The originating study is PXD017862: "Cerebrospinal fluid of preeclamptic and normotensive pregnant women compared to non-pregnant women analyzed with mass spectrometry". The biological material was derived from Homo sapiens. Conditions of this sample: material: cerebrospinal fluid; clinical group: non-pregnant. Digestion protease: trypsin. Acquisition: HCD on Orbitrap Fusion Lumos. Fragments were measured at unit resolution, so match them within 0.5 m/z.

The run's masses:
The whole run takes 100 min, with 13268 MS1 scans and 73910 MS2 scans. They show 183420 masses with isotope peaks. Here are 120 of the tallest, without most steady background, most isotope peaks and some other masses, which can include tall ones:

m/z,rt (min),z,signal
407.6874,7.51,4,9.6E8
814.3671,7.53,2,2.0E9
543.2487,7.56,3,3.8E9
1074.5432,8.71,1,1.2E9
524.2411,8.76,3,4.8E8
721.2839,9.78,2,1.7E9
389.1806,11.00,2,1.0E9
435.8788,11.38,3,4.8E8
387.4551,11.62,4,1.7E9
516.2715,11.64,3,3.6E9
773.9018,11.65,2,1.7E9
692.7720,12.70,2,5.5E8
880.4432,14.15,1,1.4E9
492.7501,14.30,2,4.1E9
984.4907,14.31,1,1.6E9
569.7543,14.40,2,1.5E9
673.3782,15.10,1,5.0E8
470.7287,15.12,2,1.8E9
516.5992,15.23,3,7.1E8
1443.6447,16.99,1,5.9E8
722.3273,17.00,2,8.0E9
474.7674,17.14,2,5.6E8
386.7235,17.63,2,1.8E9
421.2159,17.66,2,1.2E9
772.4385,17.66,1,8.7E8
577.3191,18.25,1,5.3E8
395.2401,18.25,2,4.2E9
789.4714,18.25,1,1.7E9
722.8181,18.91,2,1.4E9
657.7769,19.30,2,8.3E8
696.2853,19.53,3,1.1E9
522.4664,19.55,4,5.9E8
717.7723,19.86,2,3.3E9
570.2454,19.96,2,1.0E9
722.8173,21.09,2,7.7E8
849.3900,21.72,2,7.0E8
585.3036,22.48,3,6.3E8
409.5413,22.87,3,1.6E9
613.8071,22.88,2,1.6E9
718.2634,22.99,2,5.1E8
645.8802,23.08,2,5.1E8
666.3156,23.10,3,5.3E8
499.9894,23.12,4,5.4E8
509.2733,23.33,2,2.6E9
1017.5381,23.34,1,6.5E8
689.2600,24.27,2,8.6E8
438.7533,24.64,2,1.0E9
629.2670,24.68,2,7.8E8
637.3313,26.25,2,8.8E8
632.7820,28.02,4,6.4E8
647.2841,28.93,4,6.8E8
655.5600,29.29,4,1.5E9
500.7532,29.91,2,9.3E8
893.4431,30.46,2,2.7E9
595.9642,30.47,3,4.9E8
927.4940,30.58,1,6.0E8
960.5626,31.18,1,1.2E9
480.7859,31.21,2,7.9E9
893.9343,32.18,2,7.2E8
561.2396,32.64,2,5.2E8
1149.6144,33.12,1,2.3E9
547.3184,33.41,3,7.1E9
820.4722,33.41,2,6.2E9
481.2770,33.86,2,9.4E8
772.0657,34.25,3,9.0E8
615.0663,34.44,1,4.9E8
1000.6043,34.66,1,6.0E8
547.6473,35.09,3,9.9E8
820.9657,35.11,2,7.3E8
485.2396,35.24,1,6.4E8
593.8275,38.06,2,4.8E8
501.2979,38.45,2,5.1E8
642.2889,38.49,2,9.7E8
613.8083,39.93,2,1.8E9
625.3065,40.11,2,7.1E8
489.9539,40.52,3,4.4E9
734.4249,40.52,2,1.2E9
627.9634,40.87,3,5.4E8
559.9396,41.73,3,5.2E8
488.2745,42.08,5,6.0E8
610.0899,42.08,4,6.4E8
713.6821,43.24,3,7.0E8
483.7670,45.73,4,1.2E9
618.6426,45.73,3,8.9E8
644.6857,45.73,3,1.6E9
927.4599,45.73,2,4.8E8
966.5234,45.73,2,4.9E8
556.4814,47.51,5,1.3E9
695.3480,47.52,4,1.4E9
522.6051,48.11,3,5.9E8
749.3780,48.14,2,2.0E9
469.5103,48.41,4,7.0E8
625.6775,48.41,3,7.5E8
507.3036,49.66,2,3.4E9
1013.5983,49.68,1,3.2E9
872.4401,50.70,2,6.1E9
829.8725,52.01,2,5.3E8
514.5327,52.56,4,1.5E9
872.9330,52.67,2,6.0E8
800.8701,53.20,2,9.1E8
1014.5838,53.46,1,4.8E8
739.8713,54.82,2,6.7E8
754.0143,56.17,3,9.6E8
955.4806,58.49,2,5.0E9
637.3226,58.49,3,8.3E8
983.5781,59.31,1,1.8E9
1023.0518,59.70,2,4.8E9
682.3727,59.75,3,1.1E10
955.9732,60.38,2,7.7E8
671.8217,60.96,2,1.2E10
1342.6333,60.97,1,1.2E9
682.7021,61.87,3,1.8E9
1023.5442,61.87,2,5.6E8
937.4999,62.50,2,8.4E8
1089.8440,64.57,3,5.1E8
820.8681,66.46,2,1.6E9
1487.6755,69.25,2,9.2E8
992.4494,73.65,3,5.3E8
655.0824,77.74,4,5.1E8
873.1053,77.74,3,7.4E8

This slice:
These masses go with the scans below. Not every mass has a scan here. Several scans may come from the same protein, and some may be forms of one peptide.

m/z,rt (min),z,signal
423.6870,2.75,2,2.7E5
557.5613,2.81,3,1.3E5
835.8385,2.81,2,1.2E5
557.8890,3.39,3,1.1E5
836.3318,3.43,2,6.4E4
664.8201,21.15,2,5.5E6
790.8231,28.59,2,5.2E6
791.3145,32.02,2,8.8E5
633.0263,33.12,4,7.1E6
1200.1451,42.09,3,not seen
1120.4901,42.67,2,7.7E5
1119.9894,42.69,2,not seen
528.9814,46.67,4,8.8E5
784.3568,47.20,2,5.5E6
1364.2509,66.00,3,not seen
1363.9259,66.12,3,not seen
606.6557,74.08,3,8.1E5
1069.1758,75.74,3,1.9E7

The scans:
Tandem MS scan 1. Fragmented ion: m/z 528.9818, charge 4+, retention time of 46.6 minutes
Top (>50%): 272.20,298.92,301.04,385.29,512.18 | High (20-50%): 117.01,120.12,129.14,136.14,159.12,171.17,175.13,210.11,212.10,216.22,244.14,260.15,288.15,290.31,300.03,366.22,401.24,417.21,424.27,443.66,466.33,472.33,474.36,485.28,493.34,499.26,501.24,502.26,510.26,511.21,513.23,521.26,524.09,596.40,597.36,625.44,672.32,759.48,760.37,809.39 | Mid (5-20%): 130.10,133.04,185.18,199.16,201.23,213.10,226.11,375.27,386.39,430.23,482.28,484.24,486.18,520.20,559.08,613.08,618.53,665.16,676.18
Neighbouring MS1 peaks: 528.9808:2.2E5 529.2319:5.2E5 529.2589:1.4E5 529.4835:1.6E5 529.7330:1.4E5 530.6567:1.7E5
Suggested sequence: YPHGGC[Carbamidomethyl]RGWDDSVHSEPR picked at isotope +1
Posterior probability: 50%
Next best: YPHGGC[Carbamidomethyl]R[Deamidated]GWDDSVHSEPR 40%
The 1 Da shift has two readings: isotope or deamidation.
Interpreted peaks for the leading candidate: y_1 = 175.13, y_2 = 272.20, y_3 = 401.24, y_3^2 = 201.23, y_5 = 625.44, y_9^2 = 521.26, b_5 = 512.18, b_6 = 672.32, immonium Y = 136.14, immonium W = 159.12, b_5 iso1 = 513.23

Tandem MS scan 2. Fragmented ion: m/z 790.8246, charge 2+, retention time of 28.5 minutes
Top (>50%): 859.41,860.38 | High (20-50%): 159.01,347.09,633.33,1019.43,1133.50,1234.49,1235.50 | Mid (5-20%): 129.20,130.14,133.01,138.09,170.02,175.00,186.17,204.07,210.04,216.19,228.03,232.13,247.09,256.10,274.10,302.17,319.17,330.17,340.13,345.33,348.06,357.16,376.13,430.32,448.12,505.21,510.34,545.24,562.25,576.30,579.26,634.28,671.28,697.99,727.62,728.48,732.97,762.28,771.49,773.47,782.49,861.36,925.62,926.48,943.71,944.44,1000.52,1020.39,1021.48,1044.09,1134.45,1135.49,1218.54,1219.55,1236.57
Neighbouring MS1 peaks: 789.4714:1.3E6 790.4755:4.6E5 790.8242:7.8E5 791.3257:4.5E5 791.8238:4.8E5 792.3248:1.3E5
Suggested sequence: WC[Carbamidomethyl]TNC[Carbamidomethyl]PEGAC[Carbamidomethyl]IGR
Posterior probability: 99%
Next best: none
Interpreted peaks: y_1 = 175.00, y_2 = 232.13, y_3 = 345.33, y_4 = 505.21, y_5 = 576.30, y_6 = 633.33, y_7 = 762.28, y_8 = 859.41, y_8^2 = 430.32, y_9 = 1019.43, y_9^2 = 510.34, y_10 = 1133.50, y_11 = 1234.49, y_12^2 = 697.99, b_2 = 347.09, b_3 = 448.12, b_4 = 562.25, b_4-17 = 545.24, b_10-18 = 1218.54, a_2 = 319.17, y_6 iso1 = 634.28, y_8 iso1 = 860.38, y_9 iso1 = 1020.39, y_10 iso1 = 1134.45, y_11 iso1 = 1235.50

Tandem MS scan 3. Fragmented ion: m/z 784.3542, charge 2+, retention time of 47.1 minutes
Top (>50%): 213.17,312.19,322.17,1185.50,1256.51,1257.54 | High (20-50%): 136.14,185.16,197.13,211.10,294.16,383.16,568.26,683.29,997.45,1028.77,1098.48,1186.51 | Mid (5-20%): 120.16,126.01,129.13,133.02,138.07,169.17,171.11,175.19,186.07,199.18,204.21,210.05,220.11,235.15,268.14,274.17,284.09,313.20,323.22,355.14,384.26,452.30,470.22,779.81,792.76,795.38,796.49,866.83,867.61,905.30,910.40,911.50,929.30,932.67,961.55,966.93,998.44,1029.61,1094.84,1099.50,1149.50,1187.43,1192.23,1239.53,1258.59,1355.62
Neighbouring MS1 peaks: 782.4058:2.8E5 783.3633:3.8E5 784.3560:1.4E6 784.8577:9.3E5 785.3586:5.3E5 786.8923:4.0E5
Suggested sequence: DPVASTSNLDMDFR
Posterior probability: 99%
Next best: none
Interpreted peaks: y_1 = 175.19, y_2 = 322.17, y_4 = 568.26, y_5 = 683.29, y_7 = 910.40, y_8 = 997.45, y_9 = 1098.48, y_10 = 1185.50, y_11 = 1256.51, y_12 = 1355.62, b_2 = 213.17, b_3 = 312.19, b_4 = 383.16, b_5 = 470.22, y_11-17 = 1239.53, b_3-18 = 294.16, b_5-18 = 452.30, a_2 = 185.16, a_3 = 284.09, a_4 = 355.14, immonium F = 120.16, b_4 iso1 = 384.26, y_7 iso1 = 911.50, y_8 iso1 = 998.44, y_9 iso1 = 1099.50, y_10 iso1 = 1186.51, y_11 iso1 = 1257.54

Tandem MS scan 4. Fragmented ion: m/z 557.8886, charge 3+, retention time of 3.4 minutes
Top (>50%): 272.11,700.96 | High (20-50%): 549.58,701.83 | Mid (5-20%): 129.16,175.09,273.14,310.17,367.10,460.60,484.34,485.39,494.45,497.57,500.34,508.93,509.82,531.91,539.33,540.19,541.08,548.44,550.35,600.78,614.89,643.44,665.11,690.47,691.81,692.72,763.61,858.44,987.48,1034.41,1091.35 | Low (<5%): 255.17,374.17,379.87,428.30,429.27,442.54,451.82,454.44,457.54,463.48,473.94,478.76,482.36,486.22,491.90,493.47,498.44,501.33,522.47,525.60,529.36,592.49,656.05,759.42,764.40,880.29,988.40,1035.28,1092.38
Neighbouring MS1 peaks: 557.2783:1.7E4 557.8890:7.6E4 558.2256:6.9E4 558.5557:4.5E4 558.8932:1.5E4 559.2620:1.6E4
Suggested sequence: GC[Carbamidomethyl]RPC[Carbamidomethyl]QC[Carbamidomethyl]N[Deamidated]GHGDPR
Posterior probability: 95%
Next best: none
Interpreted peaks: y_1 = 175.09, y_2 = 272.11, b_3 = 374.17, b_6 = 759.42, b_8 = 1034.41, b_9 = 1091.35, b_10^2 = 614.89, b_11^2 = 643.44, b_12^2 = 700.96, y_2-17 = 255.17, b_8-18^2 = 508.93, b_12-18^2 = 691.81, b_8 iso1 = 1035.28, b_9 iso1 = 1092.38

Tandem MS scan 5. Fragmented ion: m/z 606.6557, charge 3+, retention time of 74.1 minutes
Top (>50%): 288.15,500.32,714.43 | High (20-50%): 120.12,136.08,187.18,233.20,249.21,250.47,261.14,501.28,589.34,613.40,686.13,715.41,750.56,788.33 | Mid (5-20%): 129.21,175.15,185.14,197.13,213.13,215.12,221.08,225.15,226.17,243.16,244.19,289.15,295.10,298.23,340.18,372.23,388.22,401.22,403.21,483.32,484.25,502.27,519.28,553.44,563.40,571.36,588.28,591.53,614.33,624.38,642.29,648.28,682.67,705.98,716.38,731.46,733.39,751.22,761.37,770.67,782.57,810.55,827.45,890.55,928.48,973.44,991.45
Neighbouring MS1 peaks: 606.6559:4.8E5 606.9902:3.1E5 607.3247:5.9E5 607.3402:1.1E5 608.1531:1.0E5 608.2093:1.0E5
Suggested sequence: FLEQ[Deamidated]ELETITIPDLR
Posterior probability: 98%
Next best: none
Interpreted peaks: y_1 = 175.15, y_2 = 288.15, y_3 = 403.21, y_4 = 500.32, y_5 = 613.40, y_6 = 714.43, y_7 = 827.45, y_8 = 928.48, b_2 = 261.14, b_4 = 519.28, b_5 = 648.28, b_6 = 761.37, b_8 = 991.45, b_2-18 = 243.16, b_3-18 = 372.23, b_8-18 = 973.44, a_2 = 233.20, a_6 = 733.39, immonium F = 120.12, y_4 iso1 = 501.28, y_6 iso1 = 715.41

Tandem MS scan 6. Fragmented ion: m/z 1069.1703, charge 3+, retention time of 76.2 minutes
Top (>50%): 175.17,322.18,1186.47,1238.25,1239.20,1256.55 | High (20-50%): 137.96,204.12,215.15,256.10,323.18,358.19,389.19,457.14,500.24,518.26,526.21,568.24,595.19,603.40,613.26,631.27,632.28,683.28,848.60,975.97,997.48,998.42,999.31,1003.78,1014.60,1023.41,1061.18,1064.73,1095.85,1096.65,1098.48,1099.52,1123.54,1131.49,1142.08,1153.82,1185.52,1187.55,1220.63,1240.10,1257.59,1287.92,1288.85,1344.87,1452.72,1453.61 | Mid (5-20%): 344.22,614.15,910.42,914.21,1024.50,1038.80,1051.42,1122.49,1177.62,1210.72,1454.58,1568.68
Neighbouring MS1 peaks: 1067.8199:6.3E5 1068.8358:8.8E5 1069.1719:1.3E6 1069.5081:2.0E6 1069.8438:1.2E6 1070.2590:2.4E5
Suggested sequence: SSVDELVGIDYSLMKDPVASTSN[Deamidated]LDMDFR
Posterior probability: 40%
Next best: other 60%
Interpreted peaks: y_1 = 175.17, y_2 = 322.18, y_4 = 568.24, y_5 = 683.28, y_8 = 998.42, y_10 = 1186.47, y_13 = 1453.61, y_14 = 1568.68, y_16^2 = 914.21, y_18^2 = 1014.60, y_19^2 = 1095.85, y_20^2 = 1153.82, y_23^2 = 1287.92, y_24^2 = 1344.87, b_4 = 389.19, b_5 = 518.26, b_6 = 631.27, b_3-18 = 256.10, b_5-18 = 500.24, b_6-18 = 613.26, b_10-18 = 997.48, y_10 iso1 = 1187.55, y_13 iso1 = 1454.58

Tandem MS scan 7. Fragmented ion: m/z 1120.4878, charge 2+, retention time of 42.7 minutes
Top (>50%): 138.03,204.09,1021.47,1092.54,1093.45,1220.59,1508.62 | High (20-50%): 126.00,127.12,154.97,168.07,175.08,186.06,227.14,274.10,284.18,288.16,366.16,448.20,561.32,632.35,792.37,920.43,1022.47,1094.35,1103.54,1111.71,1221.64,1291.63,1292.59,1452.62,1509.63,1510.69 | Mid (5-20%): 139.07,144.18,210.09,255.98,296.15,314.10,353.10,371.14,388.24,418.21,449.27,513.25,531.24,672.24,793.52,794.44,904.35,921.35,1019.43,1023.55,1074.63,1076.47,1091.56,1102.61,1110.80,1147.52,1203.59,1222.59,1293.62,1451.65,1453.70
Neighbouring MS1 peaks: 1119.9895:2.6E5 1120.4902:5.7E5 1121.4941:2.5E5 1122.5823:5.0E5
Suggested sequence: GPESC[Carbamidomethyl]SLGC[Carbamidomethyl]AQATQC[Carbamidomethyl]ALC[Carbamidomethyl]LR picked at isotope +1
Posterior probability: 85%
Next best: other 15%
Interpreted peaks: y_1 = 175.08, y_2 = 288.16, y_3 = 448.20, y_4 = 561.32, y_5 = 632.35, y_6 = 792.37, y_7 = 920.43, y_8 = 1021.47, y_9 = 1092.54, y_10 = 1220.59, y_11 = 1291.63, y_12 = 1451.65, y_13 = 1508.62, y_19^2 = 1091.56, b_2 = 154.97, b_3 = 284.18, b_4 = 371.14, b_5 = 531.24, b_10 = 1019.43, b_11 = 1147.52, y_10-17 = 1203.59, b_4-18 = 353.10, b_5-18 = 513.25, a_3 = 255.98, prec-18^2 = 1110.80, y_6 iso1 = 793.52, y_7 iso1 = 921.35, y_8 iso1 = 1022.47, y_9 iso1 = 1093.45, y_10 iso1 = 1221.64, y_11 iso1 = 1292.59, y_13 iso1 = 1509.63

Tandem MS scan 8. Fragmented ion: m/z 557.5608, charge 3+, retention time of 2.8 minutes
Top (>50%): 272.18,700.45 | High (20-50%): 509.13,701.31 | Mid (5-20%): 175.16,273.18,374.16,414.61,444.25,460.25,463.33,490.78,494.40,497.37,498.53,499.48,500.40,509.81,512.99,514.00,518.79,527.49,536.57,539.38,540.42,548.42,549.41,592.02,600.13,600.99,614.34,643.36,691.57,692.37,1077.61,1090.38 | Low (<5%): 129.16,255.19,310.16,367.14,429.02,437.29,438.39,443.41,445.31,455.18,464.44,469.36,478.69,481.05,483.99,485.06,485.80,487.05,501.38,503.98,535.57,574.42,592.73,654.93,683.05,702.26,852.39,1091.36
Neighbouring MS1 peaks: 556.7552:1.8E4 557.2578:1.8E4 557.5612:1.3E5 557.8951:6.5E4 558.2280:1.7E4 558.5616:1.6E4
Against scan 4, this peptide measures about 0.98 Da lighter. Recurring here: that scan's b_3, y_1 and y_2.
Suggested sequence: GC[Carbamidomethyl]RPC[Carbamidomethyl]QC[Carbamidomethyl]NGHGDPR
Posterior probability: 99%
Next best: none
Interpreted peaks: y_1 = 175.16, y_2 = 272.18, y_4 = 444.25, y_10^2 = 600.99, b_3 = 374.16, b_7^2 = 460.25, b_9 = 1090.38, b_12^2 = 700.45, y_2-17 = 255.19, y_10-18^2 = 592.02, b_9-18^2 = 536.57, b_9 iso1 = 1091.36

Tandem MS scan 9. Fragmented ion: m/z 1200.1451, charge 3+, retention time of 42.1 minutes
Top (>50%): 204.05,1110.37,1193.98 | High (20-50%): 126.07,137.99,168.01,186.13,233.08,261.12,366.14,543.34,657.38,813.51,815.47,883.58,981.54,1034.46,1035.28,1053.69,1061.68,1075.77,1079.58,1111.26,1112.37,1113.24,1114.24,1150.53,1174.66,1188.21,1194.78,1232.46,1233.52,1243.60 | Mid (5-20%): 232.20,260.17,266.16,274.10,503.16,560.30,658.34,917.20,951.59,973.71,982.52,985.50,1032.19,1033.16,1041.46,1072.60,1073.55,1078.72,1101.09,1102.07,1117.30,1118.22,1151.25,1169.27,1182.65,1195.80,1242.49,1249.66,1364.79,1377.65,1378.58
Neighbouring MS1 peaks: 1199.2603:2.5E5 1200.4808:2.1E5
Suggested sequence: SC[Carbamidomethyl]DGFLTC[Carbamidomethyl]HEC[Carbamidomethyl]LQSHEC[Carbamidomethyl]GWC[Carbamidomethyl]GNEDNPTLGR picked at isotope +2
Posterior probability: 60%
Next best: other 40%
Interpreted peaks: y_2 = 232.20, y_5 = 543.34, y_6 = 657.38, y_10 = 1072.60, y_11 = 1232.46, y_16^2 = 951.59, y_28^3 = 1117.30, b_15^2 = 917.20, b_16^2 = 981.54, b_17^2 = 1061.68, y_6 iso1 = 658.34, y_11 iso1 = 1233.52

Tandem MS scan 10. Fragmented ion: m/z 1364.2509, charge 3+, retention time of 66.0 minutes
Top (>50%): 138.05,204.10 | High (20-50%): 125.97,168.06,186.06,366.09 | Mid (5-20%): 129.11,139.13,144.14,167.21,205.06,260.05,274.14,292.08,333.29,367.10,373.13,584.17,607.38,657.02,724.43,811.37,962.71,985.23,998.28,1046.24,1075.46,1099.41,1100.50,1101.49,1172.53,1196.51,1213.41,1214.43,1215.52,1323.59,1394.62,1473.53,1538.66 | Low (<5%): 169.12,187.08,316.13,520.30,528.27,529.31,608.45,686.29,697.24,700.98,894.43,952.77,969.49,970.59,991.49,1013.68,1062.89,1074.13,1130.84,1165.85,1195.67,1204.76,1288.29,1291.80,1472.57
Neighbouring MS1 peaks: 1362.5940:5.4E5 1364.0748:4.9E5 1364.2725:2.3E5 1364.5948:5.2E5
Suggested sequence: KYSLDPEEIEN[Deamidated]WVTEGPSEDEAVC[Carbamidomethyl]VNC[Carbamidomethyl]QNNSYGEK
Posterior probability: 60%
Next best: KYSLDPEEIENWVTEGPSEDEAVC[Carbamidomethyl]VNC[Carbamidomethyl]QNNSYGEK picked at isotope +1 10%; other 30%
Interpreted peaks for the leading candidate: y_3 = 333.29, y_3^2 = 167.21, y_6 = 697.24, y_7 = 811.37, y_9 = 1099.41, y_10 = 1213.41, y_12 = 1472.57, y_19^2 = 1100.50, b_5 = 607.38, b_9 = 1075.46, y_1-18 = 129.11, y_3-17 = 316.13, y_10-17 = 1196.51, b_2-18 = 274.14, b_6-18 = 686.29, b_5 iso1 = 608.45, y_10 iso1 = 1214.43

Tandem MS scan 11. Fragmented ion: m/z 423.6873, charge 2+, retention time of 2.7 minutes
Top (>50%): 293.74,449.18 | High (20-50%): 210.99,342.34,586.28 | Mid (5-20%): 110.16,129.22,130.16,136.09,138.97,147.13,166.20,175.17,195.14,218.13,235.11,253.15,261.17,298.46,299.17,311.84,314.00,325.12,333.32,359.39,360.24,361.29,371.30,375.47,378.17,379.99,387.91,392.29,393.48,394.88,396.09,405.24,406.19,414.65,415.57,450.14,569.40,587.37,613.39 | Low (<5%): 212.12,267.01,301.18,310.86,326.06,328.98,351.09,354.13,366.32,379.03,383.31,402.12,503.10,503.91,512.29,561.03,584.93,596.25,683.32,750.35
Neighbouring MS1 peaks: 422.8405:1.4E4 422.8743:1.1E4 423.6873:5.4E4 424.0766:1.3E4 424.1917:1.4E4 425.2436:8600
Suggested sequence: YPHGGC[Carbamidomethyl]R
Posterior probability: 99%
Next best: none
Interpreted peaks: y_1 = 175.17, y_3 = 392.29, y_4 = 449.18, y_5 = 586.28, y_5^2 = 293.74, y_6 = 683.32, y_6^2 = 342.34, b_2 = 261.17, b_5 = 512.29, prec-18^2 = 414.65, immonium H = 110.16, y_4 iso1 = 450.14, y_5 iso1 = 587.37

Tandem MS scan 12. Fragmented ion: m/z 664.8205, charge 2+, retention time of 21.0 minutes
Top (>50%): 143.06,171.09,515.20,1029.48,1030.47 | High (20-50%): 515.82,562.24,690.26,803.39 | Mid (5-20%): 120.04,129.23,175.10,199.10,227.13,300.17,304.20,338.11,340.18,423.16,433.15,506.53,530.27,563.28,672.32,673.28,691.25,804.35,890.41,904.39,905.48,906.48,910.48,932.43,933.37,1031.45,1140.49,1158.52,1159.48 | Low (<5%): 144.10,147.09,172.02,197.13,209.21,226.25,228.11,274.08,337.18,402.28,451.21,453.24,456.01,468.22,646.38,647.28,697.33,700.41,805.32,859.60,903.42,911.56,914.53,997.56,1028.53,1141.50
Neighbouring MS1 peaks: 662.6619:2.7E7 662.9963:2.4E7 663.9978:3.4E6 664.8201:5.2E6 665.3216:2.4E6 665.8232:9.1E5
Suggested sequence: AVEPQ[Deamidated]LQEEER
Posterior probability: 85%
Next best: other 15%
Interpreted peaks: y_1 = 175.10, y_2 = 304.20, y_3 = 433.15, y_4 = 562.24, y_5 = 690.26, y_6 = 803.39, y_6^2 = 402.28, y_7 = 932.43, y_8 = 1029.48, y_8^2 = 515.20, y_9 = 1158.52, b_2 = 171.09, b_3 = 300.17, y_5-18 = 672.32, y_8-18^2 = 506.53, y_9-18 = 1140.49, a_2 = 143.06, a_9 = 997.56, y_4 iso1 = 563.28, y_5 iso1 = 691.25, y_6 iso1 = 804.35, y_7 iso1 = 933.37, y_8 iso1 = 1030.47, y_9 iso1 = 1159.48

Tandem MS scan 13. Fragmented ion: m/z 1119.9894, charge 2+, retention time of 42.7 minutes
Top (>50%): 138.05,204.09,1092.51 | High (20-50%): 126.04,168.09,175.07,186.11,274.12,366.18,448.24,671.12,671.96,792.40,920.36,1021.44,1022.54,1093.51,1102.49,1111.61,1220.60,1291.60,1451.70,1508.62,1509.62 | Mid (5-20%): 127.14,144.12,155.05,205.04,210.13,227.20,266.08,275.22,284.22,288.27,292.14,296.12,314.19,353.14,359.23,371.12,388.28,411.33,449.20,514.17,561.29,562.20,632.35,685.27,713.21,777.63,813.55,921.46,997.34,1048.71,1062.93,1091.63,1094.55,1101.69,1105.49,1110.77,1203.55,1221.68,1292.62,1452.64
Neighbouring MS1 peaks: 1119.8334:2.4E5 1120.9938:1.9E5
Suggested sequence: GPESC[Carbamidomethyl]SLGC[Carbamidomethyl]AQATQC[Carbamidomethyl]ALC[Carbamidomethyl]LR
Posterior probability: 99%
Next best: none
Interpreted peaks: y_1 = 175.07, y_2 = 288.27, y_3 = 448.24, y_4 = 561.29, y_5 = 632.35, y_6 = 792.40, y_8 = 1021.44, y_9 = 1092.51, y_10 = 1220.60, y_11 = 1291.60, y_12 = 1451.70, y_13 = 1508.62, y_19^2 = 1091.63, b_2 = 155.05, b_3 = 284.22, b_4 = 371.12, y_10-17 = 1203.55, b_3-18 = 266.08, b_4-18 = 353.14, b_5-17 = 514.17, b_7-18 = 713.21, y_7 or a_9 = 920.36, prec-18^2 = 1110.77, y_3 iso1 = 449.20, y_8 iso1 = 1022.54, y_9 iso1 = 1093.51, y_10 iso1 = 1221.68, y_11 iso1 = 1292.62, y_12 iso1 = 1452.64, y_13 iso1 = 1509.62

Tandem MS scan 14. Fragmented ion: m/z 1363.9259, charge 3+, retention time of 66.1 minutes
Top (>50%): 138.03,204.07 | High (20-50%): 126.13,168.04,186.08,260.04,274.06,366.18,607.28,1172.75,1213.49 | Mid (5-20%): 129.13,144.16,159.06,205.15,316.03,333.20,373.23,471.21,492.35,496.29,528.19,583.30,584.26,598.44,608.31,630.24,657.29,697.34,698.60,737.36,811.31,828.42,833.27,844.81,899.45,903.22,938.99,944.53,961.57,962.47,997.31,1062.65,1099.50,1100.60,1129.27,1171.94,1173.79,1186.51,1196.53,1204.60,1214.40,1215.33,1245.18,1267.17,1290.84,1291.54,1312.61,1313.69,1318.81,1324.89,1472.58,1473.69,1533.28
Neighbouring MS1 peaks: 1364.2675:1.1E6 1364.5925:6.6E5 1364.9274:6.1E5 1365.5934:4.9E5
Suggested sequence: KYSLDPEEIENWVTEGPSEDEAVC[Carbamidomethyl]VNC[Carbamidomethyl]QNNSYGEK
Posterior probability: 98%
Next best: none
Interpreted peaks: y_3 = 333.20, y_4 = 496.29, y_5 = 583.30, y_6 = 697.34, y_7 = 811.31, y_9 = 1099.50, y_10 = 1213.49, y_11 = 1312.61, y_12 = 1472.58, y_19^2 = 1100.60, y_20^2 = 1129.27, b_4 = 492.35, b_5 = 607.28, b_7 = 833.27, b_8 = 962.47, b_10 = 1204.60, y_1-18 = 129.13, y_10-17 = 1196.53, b_2-18 = 274.06, b_10-18 = 1186.51, immonium W = 159.06, b_5 iso1 = 608.31, y_10 iso1 = 1214.40, y_12 iso1 = 1473.69

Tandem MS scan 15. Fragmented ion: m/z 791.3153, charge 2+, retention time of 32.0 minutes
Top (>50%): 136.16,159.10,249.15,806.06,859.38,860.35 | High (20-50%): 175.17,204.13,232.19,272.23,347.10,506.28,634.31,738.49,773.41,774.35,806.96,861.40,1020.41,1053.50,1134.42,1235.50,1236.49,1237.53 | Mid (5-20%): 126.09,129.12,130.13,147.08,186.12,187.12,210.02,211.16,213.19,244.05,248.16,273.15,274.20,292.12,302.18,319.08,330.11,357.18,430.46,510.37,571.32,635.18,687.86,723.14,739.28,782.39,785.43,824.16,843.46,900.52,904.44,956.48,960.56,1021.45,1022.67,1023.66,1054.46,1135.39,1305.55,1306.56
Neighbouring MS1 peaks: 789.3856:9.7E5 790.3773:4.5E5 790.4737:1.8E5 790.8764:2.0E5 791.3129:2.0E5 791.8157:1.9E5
Suggested sequence: none found

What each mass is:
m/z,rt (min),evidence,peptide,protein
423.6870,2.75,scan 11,YPHGGC[Carbamidomethyl]R,MEGF8
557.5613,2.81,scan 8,GC[Carbamidomethyl]RPC[Carbamidomethyl]QC[Carbamidomethyl]NGHGDPR,MEGF8
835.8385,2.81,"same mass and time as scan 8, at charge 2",GC[Carbamidomethyl]RPC[Carbamidomethyl]QC[Carbamidomethyl]NGHGDPR,MEGF8
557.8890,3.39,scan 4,GC[Carbamidomethyl]RPC[Carbamidomethyl]QC[Carbamidomethyl]N[Deamidated]GHGDPR,MEGF8
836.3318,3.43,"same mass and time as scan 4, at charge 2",GC[Carbamidomethyl]RPC[Carbamidomethyl]QC[Carbamidomethyl]N[Deamidated]GHGDPR,MEGF8
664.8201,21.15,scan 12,AVEPQ[Deamidated]LQEEER,PLTP
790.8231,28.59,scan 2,WC[Carbamidomethyl]TNC[Carbamidomethyl]PEGAC[Carbamidomethyl]IGR,MEGF8
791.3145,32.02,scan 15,unlabelled,-
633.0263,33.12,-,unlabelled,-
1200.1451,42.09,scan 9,SC[Carbamidomethyl]DGFLTC[Carbamidomethyl]HEC[Carbamidomethyl]LQSHEC[Carbamidomethyl]GWC[Carbamidomethyl]GNEDNPTLGR picked at isotope +2 (uncertain),"MEGF8, if the peptide is right"
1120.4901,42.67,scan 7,GPESC[Carbamidomethyl]SLGC[Carbamidomethyl]AQATQC[Carbamidomethyl]ALC[Carbamidomethyl]LR picked at isotope +1,MEGF8
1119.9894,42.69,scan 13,GPESC[Carbamidomethyl]SLGC[Carbamidomethyl]AQATQC[Carbamidomethyl]ALC[Carbamidomethyl]LR,MEGF8
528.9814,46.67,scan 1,YPHGGC[Carbamidomethyl]RGWDDSVHSEPR picked at isotope +1 (uncertain),MEGF8
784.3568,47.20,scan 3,DPVASTSNLDMDFR,PLTP
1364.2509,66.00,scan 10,KYSLDPEEIEN[Deamidated]WVTEGPSEDEAVC[Carbamidomethyl]VNC[Carbamidomethyl]QNNSYGEK (uncertain),"MEGF8, if the peptide is right"
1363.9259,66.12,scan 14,KYSLDPEEIENWVTEGPSEDEAVC[Carbamidomethyl]VNC[Carbamidomethyl]QNNSYGEK,MEGF8
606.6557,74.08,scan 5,FLEQ[Deamidated]ELETITIPDLR,PLTP
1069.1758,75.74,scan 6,SSVDELVGIDYSLMKDPVASTSN[Deamidated]LDMDFR (only a guess),"PLTP, if the peptide is right"

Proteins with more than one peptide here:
- Scans 1, 2, 4, 7, 8, 11, 13 and 14: 6 peptides of Multiple epidermal growth factor-like domains protein 8 (MEGF8, Q7Z7M0). These scans cover residues 985-1002, 1207-1220, 1956-1968, 2113-2132 and 2328-2362 of its 2845 residues. Scans 9 and 10 may belong here too.
- Scans 3, 5 and 12: 3 peptides of Phospholipid transfer protein (PLTP, P55058). These scans cover residues 41-55, 222-235 and 252-262 of its 493 residues. Scan 6 may belong here too.